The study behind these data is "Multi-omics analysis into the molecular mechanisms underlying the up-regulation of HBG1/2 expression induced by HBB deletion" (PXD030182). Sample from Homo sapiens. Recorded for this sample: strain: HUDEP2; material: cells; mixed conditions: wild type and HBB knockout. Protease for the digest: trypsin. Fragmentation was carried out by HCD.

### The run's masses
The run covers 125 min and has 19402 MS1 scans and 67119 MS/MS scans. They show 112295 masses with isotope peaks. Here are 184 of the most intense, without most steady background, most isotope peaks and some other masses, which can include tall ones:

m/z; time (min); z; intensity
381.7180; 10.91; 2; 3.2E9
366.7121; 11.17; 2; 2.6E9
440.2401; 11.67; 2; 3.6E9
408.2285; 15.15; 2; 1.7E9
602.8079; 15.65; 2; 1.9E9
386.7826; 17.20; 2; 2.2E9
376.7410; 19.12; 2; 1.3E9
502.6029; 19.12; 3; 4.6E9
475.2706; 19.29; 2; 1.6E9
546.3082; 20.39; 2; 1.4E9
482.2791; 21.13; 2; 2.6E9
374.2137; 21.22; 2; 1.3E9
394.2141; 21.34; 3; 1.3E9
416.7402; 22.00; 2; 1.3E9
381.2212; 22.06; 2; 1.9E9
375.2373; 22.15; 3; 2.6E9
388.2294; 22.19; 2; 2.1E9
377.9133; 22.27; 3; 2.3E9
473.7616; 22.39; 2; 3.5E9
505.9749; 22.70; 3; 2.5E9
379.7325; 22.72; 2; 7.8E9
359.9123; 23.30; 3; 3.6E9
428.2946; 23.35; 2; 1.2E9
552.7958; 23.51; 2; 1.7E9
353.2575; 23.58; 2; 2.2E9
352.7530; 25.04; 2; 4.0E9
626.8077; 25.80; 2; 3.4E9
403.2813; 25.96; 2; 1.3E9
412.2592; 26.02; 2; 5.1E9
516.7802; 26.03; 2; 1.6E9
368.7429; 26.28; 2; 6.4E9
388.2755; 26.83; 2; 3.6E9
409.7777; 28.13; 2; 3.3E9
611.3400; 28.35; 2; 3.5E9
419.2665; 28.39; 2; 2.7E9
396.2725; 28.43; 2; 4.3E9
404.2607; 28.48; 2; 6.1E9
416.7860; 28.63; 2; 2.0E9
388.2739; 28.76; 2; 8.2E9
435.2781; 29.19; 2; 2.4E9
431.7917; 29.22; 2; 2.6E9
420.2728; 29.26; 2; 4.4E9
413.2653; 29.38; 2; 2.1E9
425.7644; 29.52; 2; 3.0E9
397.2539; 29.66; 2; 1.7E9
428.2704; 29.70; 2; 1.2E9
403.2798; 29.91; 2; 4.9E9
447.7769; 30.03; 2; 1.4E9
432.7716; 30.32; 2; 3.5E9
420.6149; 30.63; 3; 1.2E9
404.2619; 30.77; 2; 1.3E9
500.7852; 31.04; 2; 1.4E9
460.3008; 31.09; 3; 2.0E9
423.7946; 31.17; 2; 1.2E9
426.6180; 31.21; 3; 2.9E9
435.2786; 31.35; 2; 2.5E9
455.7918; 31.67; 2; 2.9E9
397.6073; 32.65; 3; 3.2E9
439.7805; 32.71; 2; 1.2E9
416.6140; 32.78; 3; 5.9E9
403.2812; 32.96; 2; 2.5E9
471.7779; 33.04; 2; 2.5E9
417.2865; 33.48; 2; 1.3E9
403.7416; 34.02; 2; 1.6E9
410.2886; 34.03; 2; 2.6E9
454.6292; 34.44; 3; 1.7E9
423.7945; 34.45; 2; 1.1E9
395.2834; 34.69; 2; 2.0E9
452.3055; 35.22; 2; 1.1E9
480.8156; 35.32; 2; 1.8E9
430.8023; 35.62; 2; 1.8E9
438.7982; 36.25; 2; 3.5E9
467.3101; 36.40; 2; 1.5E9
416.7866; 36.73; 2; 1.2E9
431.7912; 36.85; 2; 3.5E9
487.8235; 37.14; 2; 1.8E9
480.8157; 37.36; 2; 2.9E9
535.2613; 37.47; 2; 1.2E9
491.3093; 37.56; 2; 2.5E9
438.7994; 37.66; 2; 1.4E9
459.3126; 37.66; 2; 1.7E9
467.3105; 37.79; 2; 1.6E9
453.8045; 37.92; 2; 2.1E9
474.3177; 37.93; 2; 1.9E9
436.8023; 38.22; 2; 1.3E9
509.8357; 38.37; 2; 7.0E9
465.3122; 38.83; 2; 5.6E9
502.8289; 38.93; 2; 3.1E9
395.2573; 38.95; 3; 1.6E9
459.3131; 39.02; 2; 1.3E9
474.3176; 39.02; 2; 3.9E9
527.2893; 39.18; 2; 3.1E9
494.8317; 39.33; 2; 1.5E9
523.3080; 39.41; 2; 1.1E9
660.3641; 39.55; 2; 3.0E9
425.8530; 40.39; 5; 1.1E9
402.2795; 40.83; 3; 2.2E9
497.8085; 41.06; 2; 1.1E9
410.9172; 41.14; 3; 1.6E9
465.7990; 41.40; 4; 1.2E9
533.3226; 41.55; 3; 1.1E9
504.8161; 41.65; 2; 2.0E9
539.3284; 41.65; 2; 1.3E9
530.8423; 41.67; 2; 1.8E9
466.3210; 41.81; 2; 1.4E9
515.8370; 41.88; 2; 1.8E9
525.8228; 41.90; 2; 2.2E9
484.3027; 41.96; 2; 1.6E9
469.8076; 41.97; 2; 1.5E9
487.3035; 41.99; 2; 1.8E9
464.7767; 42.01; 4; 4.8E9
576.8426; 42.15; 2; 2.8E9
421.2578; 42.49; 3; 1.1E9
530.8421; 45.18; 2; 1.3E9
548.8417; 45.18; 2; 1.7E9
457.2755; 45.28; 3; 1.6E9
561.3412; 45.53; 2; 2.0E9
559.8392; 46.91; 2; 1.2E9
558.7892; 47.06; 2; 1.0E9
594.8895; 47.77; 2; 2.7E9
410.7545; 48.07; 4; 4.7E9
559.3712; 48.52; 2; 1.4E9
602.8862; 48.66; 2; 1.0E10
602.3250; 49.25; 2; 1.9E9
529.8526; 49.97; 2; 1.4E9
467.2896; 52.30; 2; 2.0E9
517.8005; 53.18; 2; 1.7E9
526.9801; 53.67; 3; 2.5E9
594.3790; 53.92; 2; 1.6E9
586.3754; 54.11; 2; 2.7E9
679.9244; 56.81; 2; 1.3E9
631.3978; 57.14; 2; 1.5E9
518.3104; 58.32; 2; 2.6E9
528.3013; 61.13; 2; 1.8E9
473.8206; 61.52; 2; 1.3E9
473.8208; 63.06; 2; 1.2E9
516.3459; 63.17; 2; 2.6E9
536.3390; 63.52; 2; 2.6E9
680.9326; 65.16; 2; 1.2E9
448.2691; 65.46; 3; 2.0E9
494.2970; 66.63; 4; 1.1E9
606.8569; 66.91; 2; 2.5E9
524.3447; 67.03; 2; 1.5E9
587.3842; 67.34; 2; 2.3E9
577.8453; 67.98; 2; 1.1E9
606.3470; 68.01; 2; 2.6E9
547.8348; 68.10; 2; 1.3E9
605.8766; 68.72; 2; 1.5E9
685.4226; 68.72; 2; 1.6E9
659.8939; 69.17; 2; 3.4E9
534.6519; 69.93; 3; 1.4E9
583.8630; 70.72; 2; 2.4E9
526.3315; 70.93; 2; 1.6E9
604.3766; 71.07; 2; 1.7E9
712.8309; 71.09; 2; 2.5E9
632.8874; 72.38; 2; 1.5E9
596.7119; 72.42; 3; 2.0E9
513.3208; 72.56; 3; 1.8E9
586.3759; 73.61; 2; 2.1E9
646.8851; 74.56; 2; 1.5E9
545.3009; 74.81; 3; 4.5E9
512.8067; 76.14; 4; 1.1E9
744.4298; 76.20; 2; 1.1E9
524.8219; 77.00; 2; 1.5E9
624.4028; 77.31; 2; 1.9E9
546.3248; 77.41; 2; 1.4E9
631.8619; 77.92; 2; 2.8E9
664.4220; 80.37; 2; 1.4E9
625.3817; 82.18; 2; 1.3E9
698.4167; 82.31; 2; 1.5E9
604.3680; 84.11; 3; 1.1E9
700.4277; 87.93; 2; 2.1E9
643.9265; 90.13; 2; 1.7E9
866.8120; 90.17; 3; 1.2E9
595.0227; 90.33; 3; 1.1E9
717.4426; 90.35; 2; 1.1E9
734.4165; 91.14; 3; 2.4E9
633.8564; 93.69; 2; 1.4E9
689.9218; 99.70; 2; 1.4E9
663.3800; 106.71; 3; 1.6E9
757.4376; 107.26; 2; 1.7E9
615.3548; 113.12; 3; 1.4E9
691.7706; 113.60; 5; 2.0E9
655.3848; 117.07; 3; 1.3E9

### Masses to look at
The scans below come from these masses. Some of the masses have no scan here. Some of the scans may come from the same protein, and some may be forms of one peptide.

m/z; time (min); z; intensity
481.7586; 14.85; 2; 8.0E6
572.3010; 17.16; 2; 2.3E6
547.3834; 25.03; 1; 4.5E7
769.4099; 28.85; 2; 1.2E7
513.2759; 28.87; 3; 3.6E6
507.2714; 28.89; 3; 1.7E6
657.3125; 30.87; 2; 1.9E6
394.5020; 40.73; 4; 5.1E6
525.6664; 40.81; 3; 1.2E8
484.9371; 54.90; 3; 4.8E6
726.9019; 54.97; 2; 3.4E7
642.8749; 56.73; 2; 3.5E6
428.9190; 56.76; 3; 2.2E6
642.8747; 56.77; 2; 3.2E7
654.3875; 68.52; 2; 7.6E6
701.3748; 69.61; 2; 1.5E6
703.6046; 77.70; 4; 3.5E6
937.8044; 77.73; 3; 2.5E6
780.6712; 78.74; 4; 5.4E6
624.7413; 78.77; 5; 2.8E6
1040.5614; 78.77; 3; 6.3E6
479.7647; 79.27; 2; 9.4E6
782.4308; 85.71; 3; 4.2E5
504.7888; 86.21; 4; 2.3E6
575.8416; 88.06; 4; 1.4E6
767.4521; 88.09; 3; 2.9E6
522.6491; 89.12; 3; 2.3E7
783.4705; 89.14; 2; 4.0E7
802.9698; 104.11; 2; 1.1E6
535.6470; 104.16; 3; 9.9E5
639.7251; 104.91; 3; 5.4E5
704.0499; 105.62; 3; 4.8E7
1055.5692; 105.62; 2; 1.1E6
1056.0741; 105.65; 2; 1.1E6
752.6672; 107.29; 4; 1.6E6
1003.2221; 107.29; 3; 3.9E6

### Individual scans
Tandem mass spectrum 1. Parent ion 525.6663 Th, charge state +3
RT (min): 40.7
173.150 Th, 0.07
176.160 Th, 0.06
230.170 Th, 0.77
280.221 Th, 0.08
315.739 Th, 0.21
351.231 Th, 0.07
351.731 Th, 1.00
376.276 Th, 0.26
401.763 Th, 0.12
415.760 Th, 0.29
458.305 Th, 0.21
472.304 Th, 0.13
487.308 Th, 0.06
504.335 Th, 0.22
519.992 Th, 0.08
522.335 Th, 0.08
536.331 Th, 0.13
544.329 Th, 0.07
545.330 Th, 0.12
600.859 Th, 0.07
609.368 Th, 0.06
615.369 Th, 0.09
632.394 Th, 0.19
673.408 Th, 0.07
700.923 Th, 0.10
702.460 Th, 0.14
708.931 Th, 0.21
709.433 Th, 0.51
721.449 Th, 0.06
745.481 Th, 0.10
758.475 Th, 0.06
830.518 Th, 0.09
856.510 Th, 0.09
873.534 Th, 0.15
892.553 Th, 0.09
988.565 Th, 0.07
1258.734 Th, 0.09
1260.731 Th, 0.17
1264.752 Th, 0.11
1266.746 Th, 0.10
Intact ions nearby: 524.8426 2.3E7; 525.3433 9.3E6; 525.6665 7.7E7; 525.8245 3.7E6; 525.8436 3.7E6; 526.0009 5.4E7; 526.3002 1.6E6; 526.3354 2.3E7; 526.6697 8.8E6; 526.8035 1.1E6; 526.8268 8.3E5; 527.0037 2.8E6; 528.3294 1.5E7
Fragment assignments:
230.170 → tag ion
351.731 → b2++
376.276 → y1
415.760 → b3++
472.304 → b4++
487.308 → y2-NH3
504.335 → y2
519.992 → parent-NH3+++
536.331 → b5++
615.369 → y3-NH3
632.394 → y3
702.460 → b2
745.481 → y4
830.518 → b3
856.510 → y5-NH3
873.534 → y5
988.565 → y6
Best match: (+229.16)-K(+229.16)DQLQQK(+229.16) (confidence 99%)
Source protein: WD repeat-containing protein 18 (WDR18, Q9BV38)

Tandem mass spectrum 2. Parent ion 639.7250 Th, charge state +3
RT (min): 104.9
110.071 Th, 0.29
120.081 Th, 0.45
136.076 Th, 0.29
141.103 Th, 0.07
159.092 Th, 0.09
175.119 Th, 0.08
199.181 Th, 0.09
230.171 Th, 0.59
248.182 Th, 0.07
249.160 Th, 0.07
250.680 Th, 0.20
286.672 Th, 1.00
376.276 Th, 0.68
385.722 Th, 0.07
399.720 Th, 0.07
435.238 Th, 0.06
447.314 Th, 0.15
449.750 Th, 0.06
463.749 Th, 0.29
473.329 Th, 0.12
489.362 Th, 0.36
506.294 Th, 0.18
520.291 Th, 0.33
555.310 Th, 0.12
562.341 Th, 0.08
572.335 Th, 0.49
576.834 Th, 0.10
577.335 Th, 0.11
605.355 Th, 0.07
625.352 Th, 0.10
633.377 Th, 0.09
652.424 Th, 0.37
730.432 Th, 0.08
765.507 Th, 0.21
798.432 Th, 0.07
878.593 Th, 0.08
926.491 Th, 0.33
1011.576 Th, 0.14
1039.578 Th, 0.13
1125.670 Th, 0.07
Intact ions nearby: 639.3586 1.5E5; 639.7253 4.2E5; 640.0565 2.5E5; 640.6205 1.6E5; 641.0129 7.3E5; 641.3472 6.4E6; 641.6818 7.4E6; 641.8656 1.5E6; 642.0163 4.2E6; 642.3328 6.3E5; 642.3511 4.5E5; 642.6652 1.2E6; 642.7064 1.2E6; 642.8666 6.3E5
Fragment assignments:
136.076 → immonium Y
230.171 → tag ion
286.672 → b3++
376.276 → y1
399.720 → b5++
435.238 → b6++
463.749 → b7++
489.362 → y2
520.291 → b8++
555.310 → b3-NH3
572.335 → b3
576.834 → b9++
577.335 → b9++ isotope
633.377 → b10++
652.424 → y3
765.507 → y4
798.432 → b5
878.593 → y5
926.491 → b7
1011.576 → a8
1039.578 → b8
Best match: (+229.16)-RADPEAGLLLYLK(+229.16) (confidence 99%)
Source protein: DNA replication ATP-dependent helicase/nuclease DNA2 (DNA2, P51530)

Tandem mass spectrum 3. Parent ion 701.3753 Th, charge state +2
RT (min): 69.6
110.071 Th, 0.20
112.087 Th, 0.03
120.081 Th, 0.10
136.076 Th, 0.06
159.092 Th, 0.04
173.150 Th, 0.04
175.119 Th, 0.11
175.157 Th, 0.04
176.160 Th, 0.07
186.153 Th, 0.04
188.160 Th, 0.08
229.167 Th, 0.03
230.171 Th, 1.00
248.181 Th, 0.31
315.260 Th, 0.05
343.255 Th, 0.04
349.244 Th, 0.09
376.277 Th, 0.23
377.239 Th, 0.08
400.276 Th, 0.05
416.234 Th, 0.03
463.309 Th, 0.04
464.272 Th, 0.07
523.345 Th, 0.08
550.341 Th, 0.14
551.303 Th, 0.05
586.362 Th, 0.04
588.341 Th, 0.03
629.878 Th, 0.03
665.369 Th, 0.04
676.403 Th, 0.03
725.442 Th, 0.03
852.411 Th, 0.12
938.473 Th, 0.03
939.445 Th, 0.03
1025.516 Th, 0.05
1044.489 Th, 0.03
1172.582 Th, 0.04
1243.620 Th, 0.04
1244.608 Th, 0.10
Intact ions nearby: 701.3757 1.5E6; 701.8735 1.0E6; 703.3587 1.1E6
Fragment assignments:
120.081 → immonium F
159.092 → immonium W
230.171 → tag ion
349.244 → a1
376.277 → y1
377.239 → b1
463.309 → y2
464.272 → b2
550.341 → y3
551.303 → b3
665.369 → y4
852.411 → b5
938.473 → y6
939.445 → b6
1025.516 → y7
Best match: (+229.16)-FSSWDSSK(+229.16) (confidence 99%)
Source protein: WD repeat and HMG-box DNA-binding protein 1 (WDHD1, O75717)

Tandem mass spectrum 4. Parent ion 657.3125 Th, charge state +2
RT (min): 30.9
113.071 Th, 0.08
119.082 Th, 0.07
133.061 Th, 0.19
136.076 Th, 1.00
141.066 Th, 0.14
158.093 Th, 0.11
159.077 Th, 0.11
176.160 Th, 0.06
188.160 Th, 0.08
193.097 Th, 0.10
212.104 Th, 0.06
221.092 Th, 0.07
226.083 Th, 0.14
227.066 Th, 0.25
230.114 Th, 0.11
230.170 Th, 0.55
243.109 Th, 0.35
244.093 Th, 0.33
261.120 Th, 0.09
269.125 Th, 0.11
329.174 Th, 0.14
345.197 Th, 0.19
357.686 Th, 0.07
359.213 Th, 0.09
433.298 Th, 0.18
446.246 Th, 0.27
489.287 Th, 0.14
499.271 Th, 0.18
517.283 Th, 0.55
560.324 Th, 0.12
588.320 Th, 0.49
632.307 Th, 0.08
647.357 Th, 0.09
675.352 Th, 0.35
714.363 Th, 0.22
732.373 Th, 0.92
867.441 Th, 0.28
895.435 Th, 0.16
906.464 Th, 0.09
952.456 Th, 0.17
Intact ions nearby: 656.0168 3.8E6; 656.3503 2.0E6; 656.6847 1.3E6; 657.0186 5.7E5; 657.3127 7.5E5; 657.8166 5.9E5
Fragment assignments:
133.061 → y1
136.076 → immonium Y
141.066 → internal AS-H2O
159.077 → internal AS
193.097 → internal GY-CO
212.104 → internal TQ-H2O
221.092 → internal GY
230.114 → internal TQ
230.170 → tag ion
243.109 → y2-H2O
244.093 → y2-NH3
261.120 → y2
345.197 → b1
446.246 → b2
489.287 → a3
499.271 → b3-H2O
517.283 → b3
560.324 → a4
588.320 → b4
647.357 → a5
675.352 → b5
714.363 → b6-H2O
732.373 → b6
867.441 → a7
895.435 → b7
952.456 → b8
Best match: (+229.16)-DTAASGYGTQN (confidence 99%)
Source protein: Nitric oxide synthase-interacting protein (NOSIP, Q9Y314)

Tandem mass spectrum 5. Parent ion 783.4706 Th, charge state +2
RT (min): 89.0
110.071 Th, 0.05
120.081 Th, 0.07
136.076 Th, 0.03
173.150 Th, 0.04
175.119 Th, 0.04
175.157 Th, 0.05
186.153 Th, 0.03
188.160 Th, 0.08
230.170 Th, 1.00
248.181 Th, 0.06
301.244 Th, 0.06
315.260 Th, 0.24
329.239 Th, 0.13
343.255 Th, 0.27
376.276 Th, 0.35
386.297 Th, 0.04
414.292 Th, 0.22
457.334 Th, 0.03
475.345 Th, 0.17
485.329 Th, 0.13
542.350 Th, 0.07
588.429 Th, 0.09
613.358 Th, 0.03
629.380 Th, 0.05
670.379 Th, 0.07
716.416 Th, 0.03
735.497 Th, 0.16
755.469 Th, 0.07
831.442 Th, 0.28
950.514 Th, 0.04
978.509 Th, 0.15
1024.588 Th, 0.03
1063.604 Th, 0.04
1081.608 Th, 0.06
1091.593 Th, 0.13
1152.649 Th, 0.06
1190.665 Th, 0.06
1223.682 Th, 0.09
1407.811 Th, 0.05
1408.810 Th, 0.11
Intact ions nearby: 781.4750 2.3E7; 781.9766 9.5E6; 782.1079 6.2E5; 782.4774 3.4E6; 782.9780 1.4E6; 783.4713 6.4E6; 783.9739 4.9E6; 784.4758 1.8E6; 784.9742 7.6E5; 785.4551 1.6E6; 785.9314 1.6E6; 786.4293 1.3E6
Fragment assignments:
120.081 → immonium F
230.170 → tag ion
315.260 → a1
343.255 → b1
376.276 → y1
386.297 → a2
414.292 → b2
457.334 → a3
475.345 → y2
485.329 → b3
542.350 → b4
588.429 → y3
629.380 → b5
716.416 → b6
735.497 → y4
831.442 → b7
950.514 → a8
978.509 → b8
1024.588 → y7
1063.604 → y8-H2O
1081.608 → y8
1091.593 → b9
1152.649 → y9
1190.665 → b10
1223.682 → y10
Best match: (+229.16)-IAAGSSDFLVK(+229.16) (confidence 99%)
Source protein: WD repeat and HMG-box DNA-binding protein 1 (WDHD1, O75717)

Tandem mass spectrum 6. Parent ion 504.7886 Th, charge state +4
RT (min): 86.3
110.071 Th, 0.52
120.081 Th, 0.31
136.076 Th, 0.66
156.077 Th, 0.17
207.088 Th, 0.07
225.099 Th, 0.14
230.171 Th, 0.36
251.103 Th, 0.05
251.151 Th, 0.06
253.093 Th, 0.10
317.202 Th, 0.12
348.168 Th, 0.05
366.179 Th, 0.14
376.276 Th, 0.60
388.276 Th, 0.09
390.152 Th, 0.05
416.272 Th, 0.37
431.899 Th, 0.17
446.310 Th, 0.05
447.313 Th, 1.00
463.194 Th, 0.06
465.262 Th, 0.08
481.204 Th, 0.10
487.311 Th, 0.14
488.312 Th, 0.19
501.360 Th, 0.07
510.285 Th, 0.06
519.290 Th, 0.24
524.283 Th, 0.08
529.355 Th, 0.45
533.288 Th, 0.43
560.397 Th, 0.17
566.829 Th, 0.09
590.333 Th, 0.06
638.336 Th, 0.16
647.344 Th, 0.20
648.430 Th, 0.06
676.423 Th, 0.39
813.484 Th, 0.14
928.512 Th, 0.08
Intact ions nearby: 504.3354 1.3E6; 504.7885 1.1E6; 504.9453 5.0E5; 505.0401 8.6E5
Fragment assignments:
110.071 → immonium H
120.081 → immonium F
136.076 → immonium Y
225.099 → internal HN(+0.98)-CO
230.171 → tag ion
251.151 → internal HL
253.093 → internal HN(+0.98)
317.202 → b1
366.179 → internal N(+0.98)HL
376.276 → y1
388.276 → a2
390.152 → internal HN(+0.98)H
416.272 → b2
431.899 → b9+++
447.313 → y2
481.204 → internal N(+0.98)HLD
501.360 → a3
524.283 → b7-H2O++
529.355 → b3
533.288 → b7++
560.397 → y3
638.336 → b9-H2O++
647.344 → b9++
648.430 → a4
676.423 → b4
813.484 → b5
928.512 → b6
Best match: (+229.16)-SVIFHN(+0.98)HLDYLAK(+229.16) (confidence 98%)
Source protein: WD repeat and HMG-box DNA-binding protein 1 (WDHD1, O75717)

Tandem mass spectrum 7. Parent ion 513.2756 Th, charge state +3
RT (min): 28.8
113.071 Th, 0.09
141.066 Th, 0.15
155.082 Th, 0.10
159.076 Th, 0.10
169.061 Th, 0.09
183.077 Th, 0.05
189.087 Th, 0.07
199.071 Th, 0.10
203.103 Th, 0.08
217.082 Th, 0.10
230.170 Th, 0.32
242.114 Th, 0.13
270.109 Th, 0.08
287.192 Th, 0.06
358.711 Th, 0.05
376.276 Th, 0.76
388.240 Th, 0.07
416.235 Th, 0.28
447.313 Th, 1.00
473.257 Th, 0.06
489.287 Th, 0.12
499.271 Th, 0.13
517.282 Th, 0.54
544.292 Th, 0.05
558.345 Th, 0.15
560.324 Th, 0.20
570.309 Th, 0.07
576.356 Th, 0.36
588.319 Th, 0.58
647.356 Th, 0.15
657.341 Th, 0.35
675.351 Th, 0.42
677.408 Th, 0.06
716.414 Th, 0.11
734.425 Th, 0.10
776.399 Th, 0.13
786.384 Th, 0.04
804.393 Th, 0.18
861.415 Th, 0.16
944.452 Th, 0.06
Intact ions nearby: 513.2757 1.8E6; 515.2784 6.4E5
Fragment assignments:
141.066 → internal AS-H2O
159.076 → internal AS
189.087 → internal SE-CO
199.071 → internal SE-H2O
217.082 → internal SE
230.170 → tag ion
287.192 → b1
358.711 → y5-H2O++
376.276 → y1
388.240 → a2
416.235 → b2
447.313 → y2
489.287 → a3
499.271 → b3-H2O
517.282 → b3
558.345 → y3-H2O
560.324 → a4
570.309 → b4-H2O
576.356 → y3
588.319 → b4
647.356 → a5
657.341 → b5-H2O
675.351 → b5
677.408 → y4
716.414 → y5-H2O
734.425 → y5
776.399 → a6
786.384 → b6-H2O
804.393 → b6
861.415 → b7
944.452 → b8-H2O
Best match: (+229.16)-GETASEGTEAK(+229.16) (confidence 99%)
Source protein: WD repeat and HMG-box DNA-binding protein 1 (WDHD1, O75717)

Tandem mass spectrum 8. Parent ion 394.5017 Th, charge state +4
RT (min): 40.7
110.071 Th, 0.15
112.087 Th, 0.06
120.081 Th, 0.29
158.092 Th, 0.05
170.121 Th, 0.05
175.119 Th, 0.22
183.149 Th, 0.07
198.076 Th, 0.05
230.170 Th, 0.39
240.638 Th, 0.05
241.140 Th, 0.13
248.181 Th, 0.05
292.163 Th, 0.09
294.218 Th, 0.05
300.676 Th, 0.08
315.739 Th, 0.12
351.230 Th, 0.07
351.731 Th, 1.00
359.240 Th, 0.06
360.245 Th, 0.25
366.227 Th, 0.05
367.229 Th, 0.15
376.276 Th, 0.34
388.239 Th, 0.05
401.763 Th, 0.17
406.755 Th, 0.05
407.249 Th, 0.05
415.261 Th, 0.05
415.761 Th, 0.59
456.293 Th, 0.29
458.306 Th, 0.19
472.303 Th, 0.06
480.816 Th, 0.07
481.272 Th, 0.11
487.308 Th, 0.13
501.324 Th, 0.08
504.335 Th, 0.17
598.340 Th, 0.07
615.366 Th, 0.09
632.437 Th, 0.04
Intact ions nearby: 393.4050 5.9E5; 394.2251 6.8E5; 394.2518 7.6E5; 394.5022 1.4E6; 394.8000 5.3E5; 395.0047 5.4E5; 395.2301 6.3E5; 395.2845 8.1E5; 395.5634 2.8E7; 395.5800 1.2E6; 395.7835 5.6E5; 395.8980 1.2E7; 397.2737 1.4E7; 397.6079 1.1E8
The same neutral mass as scan 1, at another charge and at about the same time. Recurring here: that scan's b2++, b3++, b4++, y1 and y2.
Fragment assignments:
230.170 → tag ion
294.218 → b1++
351.731 → b2++
376.276 → y1
406.755 → b3-H2O++
407.249 → b3-NH3++
415.761 → b3++
472.303 → b4++
487.308 → y2-NH3
504.335 → y2
615.366 → y3-NH3
Best match: (+229.16)-K(+229.16)DQLQQK(+229.16) (confidence 90%) or (+229.16)-K(+229.16)ENIQQK(+229.16) (confidence 10%)
Source protein: WD repeat-containing protein 18 (WDR18, Q9BV38)

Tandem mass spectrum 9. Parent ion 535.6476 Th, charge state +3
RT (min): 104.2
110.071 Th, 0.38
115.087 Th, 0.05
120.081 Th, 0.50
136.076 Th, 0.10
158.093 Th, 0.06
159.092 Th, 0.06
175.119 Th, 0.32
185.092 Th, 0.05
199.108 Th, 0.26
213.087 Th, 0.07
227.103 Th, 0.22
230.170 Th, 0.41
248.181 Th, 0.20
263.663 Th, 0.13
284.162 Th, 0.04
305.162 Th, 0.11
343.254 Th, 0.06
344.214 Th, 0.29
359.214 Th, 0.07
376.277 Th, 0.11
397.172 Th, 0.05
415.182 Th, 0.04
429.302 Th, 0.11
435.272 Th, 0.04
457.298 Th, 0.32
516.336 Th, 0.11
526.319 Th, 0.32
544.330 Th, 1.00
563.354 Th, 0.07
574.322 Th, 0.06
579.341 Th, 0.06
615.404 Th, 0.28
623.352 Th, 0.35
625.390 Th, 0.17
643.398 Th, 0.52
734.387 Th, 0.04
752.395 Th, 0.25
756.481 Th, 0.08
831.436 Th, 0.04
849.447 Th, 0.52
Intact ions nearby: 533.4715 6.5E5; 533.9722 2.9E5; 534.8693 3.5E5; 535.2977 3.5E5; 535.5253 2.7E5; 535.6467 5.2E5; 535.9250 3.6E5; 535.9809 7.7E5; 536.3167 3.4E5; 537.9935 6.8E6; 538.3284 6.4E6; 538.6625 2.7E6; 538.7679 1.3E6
Fragment assignments:
120.081 → immonium F
158.093 → y1-NH3
175.119 → y1
199.108 → internal PE-CO
227.103 → internal PE
230.170 → tag ion
305.162 → y2-NH3
344.214 → b1
415.182 → internal PEST
429.302 → a2
435.272 → y3
457.298 → b2
516.336 → a3
526.319 → b3-H2O
544.330 → b3
615.404 → a4
623.352 → y5
625.390 → b4-H2O
643.398 → b4
734.387 → y6-H2O
752.395 → y6
756.481 → b5
831.436 → y7-H2O
849.447 → y7
Best match: (+229.16)-NLSVLPESTLFR (confidence 99%)
Source protein: DNA replication ATP-dependent helicase/nuclease DNA2 (DNA2, P51530)

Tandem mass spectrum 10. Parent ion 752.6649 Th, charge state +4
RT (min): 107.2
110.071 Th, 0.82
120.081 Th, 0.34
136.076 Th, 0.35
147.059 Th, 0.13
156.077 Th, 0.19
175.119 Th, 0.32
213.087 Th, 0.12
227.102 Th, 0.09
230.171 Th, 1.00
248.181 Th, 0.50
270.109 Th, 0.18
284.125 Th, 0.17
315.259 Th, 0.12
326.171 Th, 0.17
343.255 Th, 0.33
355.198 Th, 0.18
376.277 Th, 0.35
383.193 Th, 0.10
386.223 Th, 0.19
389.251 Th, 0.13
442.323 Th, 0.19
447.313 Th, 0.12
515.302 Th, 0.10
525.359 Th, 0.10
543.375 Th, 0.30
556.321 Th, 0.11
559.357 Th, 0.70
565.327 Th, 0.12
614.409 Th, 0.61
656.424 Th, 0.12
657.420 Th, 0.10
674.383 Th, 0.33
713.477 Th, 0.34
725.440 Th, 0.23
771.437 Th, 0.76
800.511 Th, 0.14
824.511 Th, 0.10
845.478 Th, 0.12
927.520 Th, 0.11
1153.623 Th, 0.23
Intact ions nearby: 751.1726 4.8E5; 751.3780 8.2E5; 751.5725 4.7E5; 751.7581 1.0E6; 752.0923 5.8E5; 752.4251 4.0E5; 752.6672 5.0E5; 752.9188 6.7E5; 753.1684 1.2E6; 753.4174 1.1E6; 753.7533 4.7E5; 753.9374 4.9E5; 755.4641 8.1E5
Fragment assignments:
110.071 → immonium H
120.081 → immonium F
175.119 → y1
213.087 → internal PD
227.102 → internal PE
230.171 → tag ion
270.109 → internal PDG
284.125 → internal PEG
315.259 → a1
343.255 → b1
383.193 → internal PEGV
386.223 → y7++
389.251 → y3
442.323 → b2
525.359 → b3-H2O
543.375 → b3
559.357 → y5
614.409 → b4
674.383 → y6
713.477 → b5
771.437 → y7
800.511 → b6
845.478 → b14-H2O++
927.520 → y9
1153.623 → y11
Best match: (+229.16)-LVTAVSNNTIQVHTFPEGVPDGILTR (confidence 99%)
Source protein: WD repeat and HMG-box DNA-binding protein 1 (WDHD1, O75717)

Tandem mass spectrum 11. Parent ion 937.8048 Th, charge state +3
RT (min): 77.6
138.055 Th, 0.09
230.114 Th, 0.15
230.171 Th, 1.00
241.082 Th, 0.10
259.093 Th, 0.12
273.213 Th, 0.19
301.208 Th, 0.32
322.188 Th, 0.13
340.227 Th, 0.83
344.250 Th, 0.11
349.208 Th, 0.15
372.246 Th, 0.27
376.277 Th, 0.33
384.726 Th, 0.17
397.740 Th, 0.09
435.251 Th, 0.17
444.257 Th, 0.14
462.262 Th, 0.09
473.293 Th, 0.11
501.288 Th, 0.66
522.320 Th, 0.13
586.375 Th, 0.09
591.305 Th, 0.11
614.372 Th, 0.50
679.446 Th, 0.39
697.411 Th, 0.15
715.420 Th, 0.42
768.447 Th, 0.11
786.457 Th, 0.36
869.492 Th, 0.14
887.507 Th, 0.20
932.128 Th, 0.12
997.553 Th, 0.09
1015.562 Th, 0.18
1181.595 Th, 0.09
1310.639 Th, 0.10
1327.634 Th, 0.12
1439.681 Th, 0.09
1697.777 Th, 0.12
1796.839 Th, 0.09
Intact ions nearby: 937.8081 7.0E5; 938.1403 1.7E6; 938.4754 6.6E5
Fragment assignments:
230.114 → internal TQ
230.171 → tag ion
241.082 → internal EE-H2O
259.093 → internal EE
273.213 → a1
301.208 → b1
340.227 → y3++
344.250 → a2
372.246 → b2
376.277 → y1
397.740 → y4++
462.262 → y5++
473.293 → a3
501.288 → b3
586.375 → a4
591.305 → y7++
614.372 → b4
679.446 → y3
697.411 → b5-H2O
715.420 → b5
768.447 → b6-H2O
786.457 → b6
869.492 → b7-H2O
887.507 → b7
932.128 → parent-NH3+++
997.553 → b8-H2O
1015.562 → b8
1181.595 → y7
1310.639 → y8
1439.681 → y9
1697.777 → y11
1796.839 → y12
Best match: (+229.16)-AAELTATQVEEEEEEEDFRK(+229.16) (confidence 99%)
Source protein: WD repeat and HMG-box DNA-binding protein 1 (WDHD1, O75717)

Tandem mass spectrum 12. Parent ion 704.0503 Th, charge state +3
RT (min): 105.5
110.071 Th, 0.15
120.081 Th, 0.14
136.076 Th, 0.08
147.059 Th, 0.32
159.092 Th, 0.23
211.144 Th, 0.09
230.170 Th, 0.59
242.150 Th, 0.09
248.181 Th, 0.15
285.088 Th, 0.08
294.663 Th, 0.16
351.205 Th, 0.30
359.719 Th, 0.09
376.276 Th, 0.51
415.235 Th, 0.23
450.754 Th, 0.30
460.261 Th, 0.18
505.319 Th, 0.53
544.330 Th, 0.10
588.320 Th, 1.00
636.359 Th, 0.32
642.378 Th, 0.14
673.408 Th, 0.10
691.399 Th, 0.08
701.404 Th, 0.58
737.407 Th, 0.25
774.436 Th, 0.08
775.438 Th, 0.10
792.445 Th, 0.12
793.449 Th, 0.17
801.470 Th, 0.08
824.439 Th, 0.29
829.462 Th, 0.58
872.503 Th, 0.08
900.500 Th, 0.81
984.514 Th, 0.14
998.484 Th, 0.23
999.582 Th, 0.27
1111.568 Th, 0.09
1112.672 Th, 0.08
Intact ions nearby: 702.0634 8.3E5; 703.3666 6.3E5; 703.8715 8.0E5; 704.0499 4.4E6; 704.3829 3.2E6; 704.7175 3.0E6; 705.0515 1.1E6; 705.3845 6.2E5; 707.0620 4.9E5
Fragment assignments:
230.170 → tag ion
242.150 → internal QL
376.276 → y1
460.261 → b2
505.319 → y2
588.320 → b3
636.359 → y3
673.408 → a4
701.404 → b4
737.407 → y4
801.470 → a5
824.439 → y5
829.462 → b5
872.503 → a6
900.500 → b6
998.484 → y6
1111.568 → y7
Best match: [+229.1629]-TEQLQAVLC[+71.0371]STMEK[+229.1629] (confidence 90%)
Source protein: WD repeat-containing protein 18 (WDR18, Q9BV38)

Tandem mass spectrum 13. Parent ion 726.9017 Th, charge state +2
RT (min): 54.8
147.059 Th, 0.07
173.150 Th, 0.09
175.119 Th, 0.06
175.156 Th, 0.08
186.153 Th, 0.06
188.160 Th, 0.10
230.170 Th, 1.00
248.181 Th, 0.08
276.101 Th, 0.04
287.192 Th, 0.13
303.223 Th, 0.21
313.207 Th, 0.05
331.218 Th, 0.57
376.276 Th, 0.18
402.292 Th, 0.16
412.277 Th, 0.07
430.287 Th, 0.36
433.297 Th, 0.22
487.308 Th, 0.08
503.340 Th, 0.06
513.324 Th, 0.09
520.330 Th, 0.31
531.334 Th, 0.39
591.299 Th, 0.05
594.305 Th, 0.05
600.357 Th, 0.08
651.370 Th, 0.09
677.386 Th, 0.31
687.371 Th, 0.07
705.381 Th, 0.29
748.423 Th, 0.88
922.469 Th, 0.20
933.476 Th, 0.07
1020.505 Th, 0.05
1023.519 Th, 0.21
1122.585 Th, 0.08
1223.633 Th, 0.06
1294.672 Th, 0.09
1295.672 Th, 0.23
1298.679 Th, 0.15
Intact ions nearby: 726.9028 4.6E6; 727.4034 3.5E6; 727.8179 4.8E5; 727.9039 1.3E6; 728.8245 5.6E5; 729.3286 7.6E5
Fragment assignments:
230.170 → tag ion
276.101 → internal TC[+71.0371]
303.223 → a1
331.218 → b1
376.276 → y1
402.292 → a2
412.277 → b2-H2O
430.287 → b2
433.297 → y2
503.340 → a3
513.324 → b3-H2O
520.330 → y3
531.334 → b3
651.370 → y4
677.386 → a4
687.371 → b4-H2O
705.381 → b4
748.423 → y5
922.469 → y6
933.476 → b6
1020.505 → b7
1023.519 → y7
1122.585 → y8
Best match: [+229.1629]-TVTC[+71.0371]PMSGK[+229.1629] (confidence 90%)
Source protein: Nitric oxide synthase-interacting protein (NOSIP, Q9Y314)

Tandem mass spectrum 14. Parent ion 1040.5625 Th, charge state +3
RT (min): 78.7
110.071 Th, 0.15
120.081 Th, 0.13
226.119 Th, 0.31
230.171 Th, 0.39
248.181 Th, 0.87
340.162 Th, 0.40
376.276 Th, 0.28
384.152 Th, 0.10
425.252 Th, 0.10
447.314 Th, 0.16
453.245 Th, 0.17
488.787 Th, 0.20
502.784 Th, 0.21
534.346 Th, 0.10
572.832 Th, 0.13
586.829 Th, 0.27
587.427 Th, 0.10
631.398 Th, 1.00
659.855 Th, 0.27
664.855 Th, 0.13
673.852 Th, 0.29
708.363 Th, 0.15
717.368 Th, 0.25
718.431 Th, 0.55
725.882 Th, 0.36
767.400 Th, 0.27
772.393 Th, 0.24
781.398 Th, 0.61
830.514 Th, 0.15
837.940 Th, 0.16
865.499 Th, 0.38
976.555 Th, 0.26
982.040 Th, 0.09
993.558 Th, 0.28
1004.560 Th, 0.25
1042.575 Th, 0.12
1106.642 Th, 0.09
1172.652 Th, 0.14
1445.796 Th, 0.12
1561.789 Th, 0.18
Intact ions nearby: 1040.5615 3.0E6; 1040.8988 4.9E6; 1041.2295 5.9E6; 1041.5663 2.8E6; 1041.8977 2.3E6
Fragment assignments:
120.081 → immonium F
226.119 → internal PQ
230.171 → tag ion
340.162 → internal PQN
376.276 → y1
447.314 → y2
453.245 → internal LPQN
502.784 → b4++
534.346 → y3
586.829 → b6++
587.427 → b1
631.398 → y4
673.852 → b7++
708.363 → b8-H2O++
717.368 → b8++
718.431 → y5
772.393 → b9-H2O++
781.398 → b9++
830.514 → b3
837.940 → b10++
865.499 → y6
993.558 → y7
1004.560 → b4
1106.642 → y8
1172.652 → b6
1445.796 → y11
1561.789 → b9
Best match: [+229.1629]-K[+229.1629]ENC[+71.0371]PAC[+71.0371]SQLPQNIQFSPSAK[+229.1629] (confidence 90%)
Source protein: NEDD8-activating enzyme E1 catalytic subunit (UBA3, Q8TBC4)

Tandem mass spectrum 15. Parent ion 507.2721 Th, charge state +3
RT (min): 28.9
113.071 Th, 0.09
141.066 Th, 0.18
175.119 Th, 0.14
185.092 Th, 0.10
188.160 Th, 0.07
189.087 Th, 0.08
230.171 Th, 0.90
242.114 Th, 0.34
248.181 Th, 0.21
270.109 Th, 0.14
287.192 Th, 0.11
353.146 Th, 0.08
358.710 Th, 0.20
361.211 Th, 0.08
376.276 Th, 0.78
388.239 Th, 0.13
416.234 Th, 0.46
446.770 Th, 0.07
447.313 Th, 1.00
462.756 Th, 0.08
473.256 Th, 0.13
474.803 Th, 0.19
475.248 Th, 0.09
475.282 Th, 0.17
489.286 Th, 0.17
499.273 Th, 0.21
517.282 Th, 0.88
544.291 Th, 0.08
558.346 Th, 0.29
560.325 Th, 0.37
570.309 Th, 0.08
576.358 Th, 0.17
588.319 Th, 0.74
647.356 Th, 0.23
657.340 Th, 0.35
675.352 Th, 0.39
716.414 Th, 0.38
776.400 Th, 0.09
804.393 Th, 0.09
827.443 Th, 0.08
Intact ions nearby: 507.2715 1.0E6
Compared with scan 7, this peptide measures about 18.01 Da lighter. The peaks in common include scan 7's b2, b3, b4, b5, b6, y1, y2 and y3. Moved by the same mass: scan 7's y5 to 716.414.
Fragment assignments:
113.071 → internal GT(-18.01)-CO
141.066 → internal GT(-18.01)
230.171 → tag ion
270.109 → internal EGT(-18.01)
287.192 → b1
358.710 → y5++
376.276 → y1
388.239 → a2
416.234 → b2
447.313 → y2
489.286 → a3
499.273 → b3-H2O
517.282 → b3
558.346 → y3-H2O
560.325 → a4
570.309 → b4-H2O
576.358 → y3
588.319 → b4
647.356 → a5
657.340 → b5-H2O
675.352 → b5
716.414 → y5
776.400 → a6
804.393 → b6
827.443 → y6-H2O
Best match: (+229.16)-GETASEGT(-18.01)EAK(+229.16) (confidence 85%)
Source protein: WD repeat and HMG-box DNA-binding protein 1 (WDHD1, O75717)

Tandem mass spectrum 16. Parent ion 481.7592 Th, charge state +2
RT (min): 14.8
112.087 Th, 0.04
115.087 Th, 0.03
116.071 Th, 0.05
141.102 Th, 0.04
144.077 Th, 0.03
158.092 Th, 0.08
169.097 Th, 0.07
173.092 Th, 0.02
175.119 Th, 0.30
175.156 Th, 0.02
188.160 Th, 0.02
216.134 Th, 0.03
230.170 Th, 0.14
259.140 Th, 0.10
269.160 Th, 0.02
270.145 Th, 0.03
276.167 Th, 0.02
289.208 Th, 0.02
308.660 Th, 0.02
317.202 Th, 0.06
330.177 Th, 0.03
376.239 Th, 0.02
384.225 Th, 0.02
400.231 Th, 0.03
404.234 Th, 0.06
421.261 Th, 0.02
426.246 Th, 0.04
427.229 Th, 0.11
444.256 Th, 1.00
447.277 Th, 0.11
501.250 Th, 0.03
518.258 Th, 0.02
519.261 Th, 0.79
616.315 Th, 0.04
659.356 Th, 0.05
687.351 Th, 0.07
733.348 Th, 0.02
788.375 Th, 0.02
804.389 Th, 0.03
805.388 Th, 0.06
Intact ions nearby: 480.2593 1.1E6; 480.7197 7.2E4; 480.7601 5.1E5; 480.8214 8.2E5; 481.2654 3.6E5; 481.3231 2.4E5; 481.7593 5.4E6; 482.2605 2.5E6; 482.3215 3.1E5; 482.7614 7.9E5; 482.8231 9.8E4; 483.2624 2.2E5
Fragment assignments:
112.087 → immonium R-NH3
141.102 → internal PA-CO
158.092 → y1-NH3
169.097 → internal PA
173.092 → internal AT
175.119 → y1
230.170 → tag ion
259.140 → y2-NH3
270.145 → internal PAT
276.167 → y2
289.208 → a1
317.202 → b1
330.177 → y3-NH3
376.239 → a2
404.234 → b2
426.246 → y4-H2O
427.229 → y4-NH3
444.256 → y4
501.250 → b3-H2O
519.261 → b3
616.315 → b4
659.356 → a5
687.351 → b5
Best match: (+229.16)-SSDPATR (confidence 99%)
Source protein: DNA replication ATP-dependent helicase/nuclease DNA2 (DNA2, P51530)

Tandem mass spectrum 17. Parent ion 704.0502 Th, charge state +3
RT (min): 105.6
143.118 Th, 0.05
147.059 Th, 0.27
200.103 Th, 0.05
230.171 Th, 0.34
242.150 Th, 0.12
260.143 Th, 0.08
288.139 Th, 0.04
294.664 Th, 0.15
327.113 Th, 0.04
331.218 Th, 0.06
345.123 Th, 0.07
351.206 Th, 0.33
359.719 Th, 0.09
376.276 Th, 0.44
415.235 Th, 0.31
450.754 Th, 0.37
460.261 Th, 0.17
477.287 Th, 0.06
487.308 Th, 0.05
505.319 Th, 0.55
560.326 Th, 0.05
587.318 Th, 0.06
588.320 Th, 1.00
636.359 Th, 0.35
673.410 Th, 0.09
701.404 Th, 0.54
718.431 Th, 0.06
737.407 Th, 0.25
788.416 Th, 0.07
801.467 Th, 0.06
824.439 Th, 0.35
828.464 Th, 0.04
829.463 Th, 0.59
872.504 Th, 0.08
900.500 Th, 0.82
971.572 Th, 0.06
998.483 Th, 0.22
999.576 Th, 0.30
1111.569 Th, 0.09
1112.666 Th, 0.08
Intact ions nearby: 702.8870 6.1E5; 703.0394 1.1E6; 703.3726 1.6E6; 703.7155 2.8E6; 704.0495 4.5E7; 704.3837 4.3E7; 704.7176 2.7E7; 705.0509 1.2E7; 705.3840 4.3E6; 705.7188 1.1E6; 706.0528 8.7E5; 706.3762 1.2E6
Same precursor as scan 12 and at about the same time. Recurring here: scan 12's b6, y1, y2, y3, y4, y5, y6 and y7.
Fragment assignments:
200.103 → internal QA
230.171 → tag ion
242.150 → internal QL
260.143 → internal LC[+71.0371]-CO
288.139 → internal LC[+71.0371]
331.218 → b1
376.276 → y1
460.261 → b2
487.308 → y2-H2O
505.319 → y2
560.326 → a3
588.320 → b3
636.359 → y3
673.410 → a4
701.404 → b4
737.407 → y4
801.467 → a5
824.439 → y5
829.463 → b5
872.504 → a6
900.500 → b6
971.572 → a7
998.483 → y6
999.576 → b7
1111.569 → y7
Best match: [+229.1629]-TEQLQAVLC[+71.0371]STMEK[+229.1629] (confidence 90%)
Source protein: WD repeat-containing protein 18 (WDR18, Q9BV38)

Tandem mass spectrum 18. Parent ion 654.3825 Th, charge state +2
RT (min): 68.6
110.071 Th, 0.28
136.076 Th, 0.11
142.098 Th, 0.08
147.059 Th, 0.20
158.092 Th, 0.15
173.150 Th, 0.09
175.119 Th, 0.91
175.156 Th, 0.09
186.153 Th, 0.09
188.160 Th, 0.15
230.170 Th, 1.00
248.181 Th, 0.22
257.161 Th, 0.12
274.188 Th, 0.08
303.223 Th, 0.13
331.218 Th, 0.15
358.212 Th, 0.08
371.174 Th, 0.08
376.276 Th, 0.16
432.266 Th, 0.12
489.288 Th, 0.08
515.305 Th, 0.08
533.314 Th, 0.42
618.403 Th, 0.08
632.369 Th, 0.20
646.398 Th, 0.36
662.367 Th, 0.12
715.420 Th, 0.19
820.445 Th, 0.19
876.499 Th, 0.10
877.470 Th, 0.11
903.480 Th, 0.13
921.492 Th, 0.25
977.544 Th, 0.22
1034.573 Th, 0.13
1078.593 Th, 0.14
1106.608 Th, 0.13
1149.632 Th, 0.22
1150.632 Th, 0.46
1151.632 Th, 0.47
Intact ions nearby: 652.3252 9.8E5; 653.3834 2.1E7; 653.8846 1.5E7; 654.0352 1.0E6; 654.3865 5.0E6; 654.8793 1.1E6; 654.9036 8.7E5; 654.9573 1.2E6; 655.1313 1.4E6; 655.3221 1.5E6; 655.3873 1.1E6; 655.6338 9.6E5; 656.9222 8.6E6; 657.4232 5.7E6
Fragment assignments:
158.092 → y1-NH3
175.119 → y1
230.170 → tag ion
257.161 → y2-NH3
274.188 → y2
303.223 → a1
331.218 → b1
432.266 → b2
515.305 → b3-H2O
533.314 → b3
618.403 → a4
646.398 → b4
662.367 → y5
820.445 → b5
876.499 → y7
903.480 → b6-H2O
921.492 → b6
977.544 → y8
1034.573 → b7
Best match: [+229.1629]-TTTIC[+71.0371]TLVR (confidence 90%)
Source protein: DNA replication ATP-dependent helicase/nuclease DNA2 (DNA2, P51530)

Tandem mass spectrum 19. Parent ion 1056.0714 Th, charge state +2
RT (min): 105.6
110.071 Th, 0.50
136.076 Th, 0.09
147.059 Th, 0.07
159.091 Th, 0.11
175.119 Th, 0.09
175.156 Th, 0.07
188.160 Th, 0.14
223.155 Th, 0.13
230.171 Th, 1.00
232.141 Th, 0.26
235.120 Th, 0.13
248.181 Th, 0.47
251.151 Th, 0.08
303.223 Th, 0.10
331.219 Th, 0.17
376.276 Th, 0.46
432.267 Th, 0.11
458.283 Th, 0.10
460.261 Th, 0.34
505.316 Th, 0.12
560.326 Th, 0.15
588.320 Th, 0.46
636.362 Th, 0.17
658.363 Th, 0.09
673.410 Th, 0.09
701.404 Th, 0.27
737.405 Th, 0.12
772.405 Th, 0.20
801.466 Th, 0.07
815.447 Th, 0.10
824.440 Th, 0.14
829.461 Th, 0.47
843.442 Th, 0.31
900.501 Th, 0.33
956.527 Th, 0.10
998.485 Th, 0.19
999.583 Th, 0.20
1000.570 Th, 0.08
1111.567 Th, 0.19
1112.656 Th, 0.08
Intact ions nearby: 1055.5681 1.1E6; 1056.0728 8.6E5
Fragment assignments:
230.171 → tag ion
303.223 → a1
331.219 → b1
376.276 → y1
432.267 → a2
460.261 → b2
505.316 → y2
560.326 → a3
588.320 → b3
636.362 → y3
673.410 → a4
701.404 → b4
737.405 → y4
801.466 → a5
824.440 → y5
829.461 → b5
900.501 → b6
998.485 → y6
1111.567 → y7
1112.656 → b8
Best match: [+229.1629]-TEQLQAVLC[+71.0371]STMEK[+229.1629] with an M+1 precursor (confidence 90%)
Source protein: WD repeat-containing protein 18 (WDR18, Q9BV38)

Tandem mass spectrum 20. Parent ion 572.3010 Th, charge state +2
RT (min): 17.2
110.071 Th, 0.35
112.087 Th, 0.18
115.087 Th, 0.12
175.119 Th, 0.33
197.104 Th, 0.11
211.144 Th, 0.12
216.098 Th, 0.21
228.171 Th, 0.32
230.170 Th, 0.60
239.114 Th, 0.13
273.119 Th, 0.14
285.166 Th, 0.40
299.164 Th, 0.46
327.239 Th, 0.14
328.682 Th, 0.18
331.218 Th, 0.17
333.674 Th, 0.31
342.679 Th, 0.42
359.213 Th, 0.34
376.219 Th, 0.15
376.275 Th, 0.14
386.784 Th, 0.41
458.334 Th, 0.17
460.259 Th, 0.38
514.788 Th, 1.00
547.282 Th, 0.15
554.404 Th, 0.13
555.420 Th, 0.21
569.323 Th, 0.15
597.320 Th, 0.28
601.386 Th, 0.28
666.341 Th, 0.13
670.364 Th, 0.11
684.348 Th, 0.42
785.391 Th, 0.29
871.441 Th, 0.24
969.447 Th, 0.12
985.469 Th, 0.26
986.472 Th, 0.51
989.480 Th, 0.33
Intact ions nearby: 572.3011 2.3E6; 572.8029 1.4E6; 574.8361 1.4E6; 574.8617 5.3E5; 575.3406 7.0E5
Fragment assignments:
110.071 → immonium H
112.087 → immonium R-NH3
230.170 → tag ion
273.119 → y2-NH3
331.218 → a1
333.674 → b4-H2O++
342.679 → b4++
359.213 → b1
460.259 → b2
547.282 → y5
569.323 → a3
597.320 → b3
666.341 → b4-H2O
684.348 → b4
785.391 → y7
Best match: (+229.16)-ETHSIGRD (confidence 95%)
Source protein: Ester hydrolase C11orf54 (C11orf54, Q9H0W9)

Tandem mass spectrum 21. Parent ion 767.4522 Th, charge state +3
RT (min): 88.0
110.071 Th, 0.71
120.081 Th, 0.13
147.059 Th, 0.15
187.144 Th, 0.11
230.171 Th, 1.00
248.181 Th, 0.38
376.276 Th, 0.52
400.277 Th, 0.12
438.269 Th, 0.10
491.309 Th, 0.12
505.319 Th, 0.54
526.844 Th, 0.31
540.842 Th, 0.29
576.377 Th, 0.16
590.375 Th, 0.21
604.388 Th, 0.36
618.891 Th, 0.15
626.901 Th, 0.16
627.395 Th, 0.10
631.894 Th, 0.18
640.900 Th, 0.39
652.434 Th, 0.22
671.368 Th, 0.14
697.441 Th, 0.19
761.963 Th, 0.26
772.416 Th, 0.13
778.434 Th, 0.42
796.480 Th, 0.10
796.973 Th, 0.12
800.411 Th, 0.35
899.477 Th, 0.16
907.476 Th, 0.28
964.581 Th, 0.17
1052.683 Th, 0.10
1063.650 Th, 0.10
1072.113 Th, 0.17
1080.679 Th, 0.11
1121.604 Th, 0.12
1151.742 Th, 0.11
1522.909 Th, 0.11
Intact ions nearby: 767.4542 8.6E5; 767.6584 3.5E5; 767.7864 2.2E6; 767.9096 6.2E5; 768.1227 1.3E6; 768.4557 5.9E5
Fragment assignments:
230.171 → tag ion
376.276 → y1
400.277 → b2
491.309 → b8++
505.319 → y2
540.842 → b9++
590.375 → b10++
604.388 → y3
631.894 → b11-H2O++
640.900 → b11++
652.434 → b4-NH3
697.441 → b12++
761.963 → b13++
778.434 → y4
907.476 → y5
964.581 → b8-NH3
1052.683 → a9
1063.650 → b9-NH3
1080.679 → b9
1121.604 → y7
1522.909 → b13
Best match: [+229.1629]-AVLRPSGAVVTLEC[+71.0371]VEK[+229.1629] (confidence 90%)
Source protein: Nitric oxide synthase-interacting protein (NOSIP, Q9Y314)

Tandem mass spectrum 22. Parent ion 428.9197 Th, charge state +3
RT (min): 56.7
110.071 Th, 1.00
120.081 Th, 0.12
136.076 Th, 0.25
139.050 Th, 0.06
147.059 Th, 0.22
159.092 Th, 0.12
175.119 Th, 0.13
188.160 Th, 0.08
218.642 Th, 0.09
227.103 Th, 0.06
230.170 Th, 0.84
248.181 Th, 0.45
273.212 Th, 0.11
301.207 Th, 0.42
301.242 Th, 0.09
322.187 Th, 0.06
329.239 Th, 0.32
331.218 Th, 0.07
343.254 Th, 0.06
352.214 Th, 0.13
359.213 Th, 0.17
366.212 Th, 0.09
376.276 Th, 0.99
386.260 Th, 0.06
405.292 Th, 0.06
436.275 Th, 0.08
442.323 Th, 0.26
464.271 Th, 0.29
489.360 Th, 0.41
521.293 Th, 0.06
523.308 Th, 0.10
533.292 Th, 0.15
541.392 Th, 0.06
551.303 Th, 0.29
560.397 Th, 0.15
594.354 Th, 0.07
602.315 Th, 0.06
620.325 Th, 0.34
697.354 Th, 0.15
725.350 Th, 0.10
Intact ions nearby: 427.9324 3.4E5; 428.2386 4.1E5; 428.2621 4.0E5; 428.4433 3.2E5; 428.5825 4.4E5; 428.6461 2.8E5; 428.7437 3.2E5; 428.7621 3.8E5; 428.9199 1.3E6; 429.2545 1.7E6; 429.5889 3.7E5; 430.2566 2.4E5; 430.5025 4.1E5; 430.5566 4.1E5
Fragment assignments:
136.076 → immonium Y
230.170 → tag ion
273.212 → a1
301.207 → b1
359.213 → y4-NH3++
376.276 → y1
436.275 → a2
464.271 → b2
489.360 → y2
523.308 → a3
533.292 → b3-H2O
551.303 → b3
560.397 → y3
697.354 → a4
725.350 → b4
Best match: [+229.1629]-AYSC[+71.0371]ALK[+229.1629] (confidence 90%)
Source protein: WD repeat and HMG-box DNA-binding protein 1 (WDHD1, O75717)

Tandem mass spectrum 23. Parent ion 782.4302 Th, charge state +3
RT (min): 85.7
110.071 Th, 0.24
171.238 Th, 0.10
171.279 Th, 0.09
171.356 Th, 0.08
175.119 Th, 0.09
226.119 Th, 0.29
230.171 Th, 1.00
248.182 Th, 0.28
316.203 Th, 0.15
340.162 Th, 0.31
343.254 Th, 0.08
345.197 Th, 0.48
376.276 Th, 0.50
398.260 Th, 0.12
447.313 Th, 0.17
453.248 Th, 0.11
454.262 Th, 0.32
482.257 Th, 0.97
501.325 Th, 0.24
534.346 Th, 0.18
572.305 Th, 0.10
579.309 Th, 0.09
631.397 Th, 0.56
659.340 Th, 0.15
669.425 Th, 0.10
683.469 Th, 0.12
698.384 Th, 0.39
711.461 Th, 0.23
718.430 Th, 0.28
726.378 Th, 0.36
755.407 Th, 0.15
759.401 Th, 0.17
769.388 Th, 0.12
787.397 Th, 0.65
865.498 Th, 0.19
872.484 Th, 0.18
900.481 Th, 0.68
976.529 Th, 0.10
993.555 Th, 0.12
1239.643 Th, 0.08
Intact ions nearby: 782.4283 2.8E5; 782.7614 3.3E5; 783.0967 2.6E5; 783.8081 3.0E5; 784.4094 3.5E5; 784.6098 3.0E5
Against scan 14, the neutral mass is about 774.40 Da lighter. Recurring here: that scan's y1, y2, y3, y4, y5, y6 and y7. Shifted by that mass: scan 14's b6 to 398.260 (b2 here), b9 to 787.397 (b5 here).
Fragment assignments:
230.171 → tag ion
316.203 → y4++
340.162 → internal PQN
376.276 → y1
398.260 → b2
447.313 → y2
453.248 → internal LPQN
534.346 → y3
572.305 → b3
631.397 → y4
659.340 → b4
718.430 → y5
759.401 → a5
769.388 → b5-H2O
787.397 → b5
865.498 → y6
872.484 → a6
900.481 → b6
976.529 → y7-NH3
993.555 → y7
1239.643 → b9
Best match: [+229.1629]-PAC[+71.0371]SQLPQNIQFSPSAK[+229.1629] (confidence 90%)
Source protein: NEDD8-activating enzyme E1 catalytic subunit (UBA3, Q8TBC4)

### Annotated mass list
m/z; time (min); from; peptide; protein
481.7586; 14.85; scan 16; (+229.16)-SSDPATR; DNA2
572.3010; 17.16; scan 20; (+229.16)-ETHSIGRD; C11orf54
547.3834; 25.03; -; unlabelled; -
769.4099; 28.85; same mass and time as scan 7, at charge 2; (+229.16)-GETASEGTEAK(+229.16); WDHD1
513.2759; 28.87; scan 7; (+229.16)-GETASEGTEAK(+229.16); WDHD1
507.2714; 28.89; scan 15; (+229.16)-GETASEGT(-18.01)EAK(+229.16); WDHD1
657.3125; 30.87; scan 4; (+229.16)-DTAASGYGTQN; NOSIP
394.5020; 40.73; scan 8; (+229.16)-K(+229.16)DQLQQK(+229.16); WDR18
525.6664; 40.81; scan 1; (+229.16)-K(+229.16)DQLQQK(+229.16); WDR18
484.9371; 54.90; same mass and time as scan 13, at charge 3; [+229.1629]-TVTC[+71.0371]PMSGK[+229.1629]; NOSIP
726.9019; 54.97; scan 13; [+229.1629]-TVTC[+71.0371]PMSGK[+229.1629]; NOSIP
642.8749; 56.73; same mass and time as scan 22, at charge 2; [+229.1629]-AYSC[+71.0371]ALK[+229.1629]; WDHD1
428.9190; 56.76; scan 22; [+229.1629]-AYSC[+71.0371]ALK[+229.1629]; WDHD1
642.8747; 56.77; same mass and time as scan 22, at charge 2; [+229.1629]-AYSC[+71.0371]ALK[+229.1629]; WDHD1
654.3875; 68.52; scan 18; [+229.1629]-TTTIC[+71.0371]TLVR; DNA2
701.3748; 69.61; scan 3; (+229.16)-FSSWDSSK(+229.16); WDHD1
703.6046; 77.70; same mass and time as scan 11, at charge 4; (+229.16)-AAELTATQVEEEEEEEDFRK(+229.16); WDHD1
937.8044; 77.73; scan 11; (+229.16)-AAELTATQVEEEEEEEDFRK(+229.16); WDHD1
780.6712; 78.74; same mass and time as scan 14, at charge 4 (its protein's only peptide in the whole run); [+229.1629]-K[+229.1629]ENC[+71.0371]PAC[+71.0371]SQLPQNIQFSPSAK[+229.1629]; UBA3 (rests on one peptide)
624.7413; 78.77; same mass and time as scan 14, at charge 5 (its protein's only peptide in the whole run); [+229.1629]-K[+229.1629]ENC[+71.0371]PAC[+71.0371]SQLPQNIQFSPSAK[+229.1629]; UBA3 (rests on one peptide)
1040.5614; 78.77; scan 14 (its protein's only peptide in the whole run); [+229.1629]-K[+229.1629]ENC[+71.0371]PAC[+71.0371]SQLPQNIQFSPSAK[+229.1629]; UBA3 (rests on one peptide)
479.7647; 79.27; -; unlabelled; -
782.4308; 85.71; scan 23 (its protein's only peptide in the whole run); [+229.1629]-PAC[+71.0371]SQLPQNIQFSPSAK[+229.1629]; UBA3 (rests on one peptide)
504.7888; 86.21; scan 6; (+229.16)-SVIFHN(+0.98)HLDYLAK(+229.16); WDHD1
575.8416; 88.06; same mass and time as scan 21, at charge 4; [+229.1629]-AVLRPSGAVVTLEC[+71.0371]VEK[+229.1629]; NOSIP
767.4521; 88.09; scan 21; [+229.1629]-AVLRPSGAVVTLEC[+71.0371]VEK[+229.1629]; NOSIP
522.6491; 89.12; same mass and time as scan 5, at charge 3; (+229.16)-IAAGSSDFLVK(+229.16); WDHD1
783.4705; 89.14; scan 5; (+229.16)-IAAGSSDFLVK(+229.16); WDHD1
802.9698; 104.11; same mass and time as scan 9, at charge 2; (+229.16)-NLSVLPESTLFR; DNA2
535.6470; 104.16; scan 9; (+229.16)-NLSVLPESTLFR; DNA2
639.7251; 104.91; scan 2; (+229.16)-RADPEAGLLLYLK(+229.16); DNA2
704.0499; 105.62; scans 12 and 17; [+229.1629]-TEQLQAVLC[+71.0371]STMEK[+229.1629]; WDR18
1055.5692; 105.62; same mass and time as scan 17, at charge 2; [+229.1629]-TEQLQAVLC[+71.0371]STMEK[+229.1629]; WDR18
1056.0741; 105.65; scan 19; [+229.1629]-TEQLQAVLC[+71.0371]STMEK[+229.1629] with an M+1 precursor; WDR18
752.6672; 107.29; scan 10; (+229.16)-LVTAVSNNTIQVHTFPEGVPDGILTR; WDHD1
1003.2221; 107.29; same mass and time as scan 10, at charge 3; (+229.16)-LVTAVSNNTIQVHTFPEGVPDGILTR; WDHD1

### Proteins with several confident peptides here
- Scans 1, 8, 12, 17 and 19: 2 peptides of WD repeat-containing protein 18 (WDR18, Q9BV38). These scans cover residues 70-76 and 376-389 of its 432 residues.
- Scans 2, 9, 16 and 18: 4 peptides of DNA replication ATP-dependent helicase/nuclease DNA2 (DNA2, P51530). These scans cover residues 148-154, 325-337, 550-561 and 655-663 of its 1060 residues.
- Scans 3, 5, 6, 7, 10, 11, 15 and 22: 7 peptides of WD repeat and HMG-box DNA-binding protein 1 (WDHD1, O75717). These scans cover residues 57-63, 67-92, 109-119, 516-523, 732-744, 820-839 and 1071-1081 of its 1129 residues.
- Scans 4, 13 and 21: 3 peptides of Nitric oxide synthase-interacting protein (NOSIP, Q9Y314). These scans cover residues 22-32, 182-190 and 237-253 of its 301 residues.
- Scans 14 and 23: 2 peptides of NEDD8-activating enzyme E1 catalytic subunit (UBA3, Q8TBC4). These scans cover residues 361-381 of its 463 residues.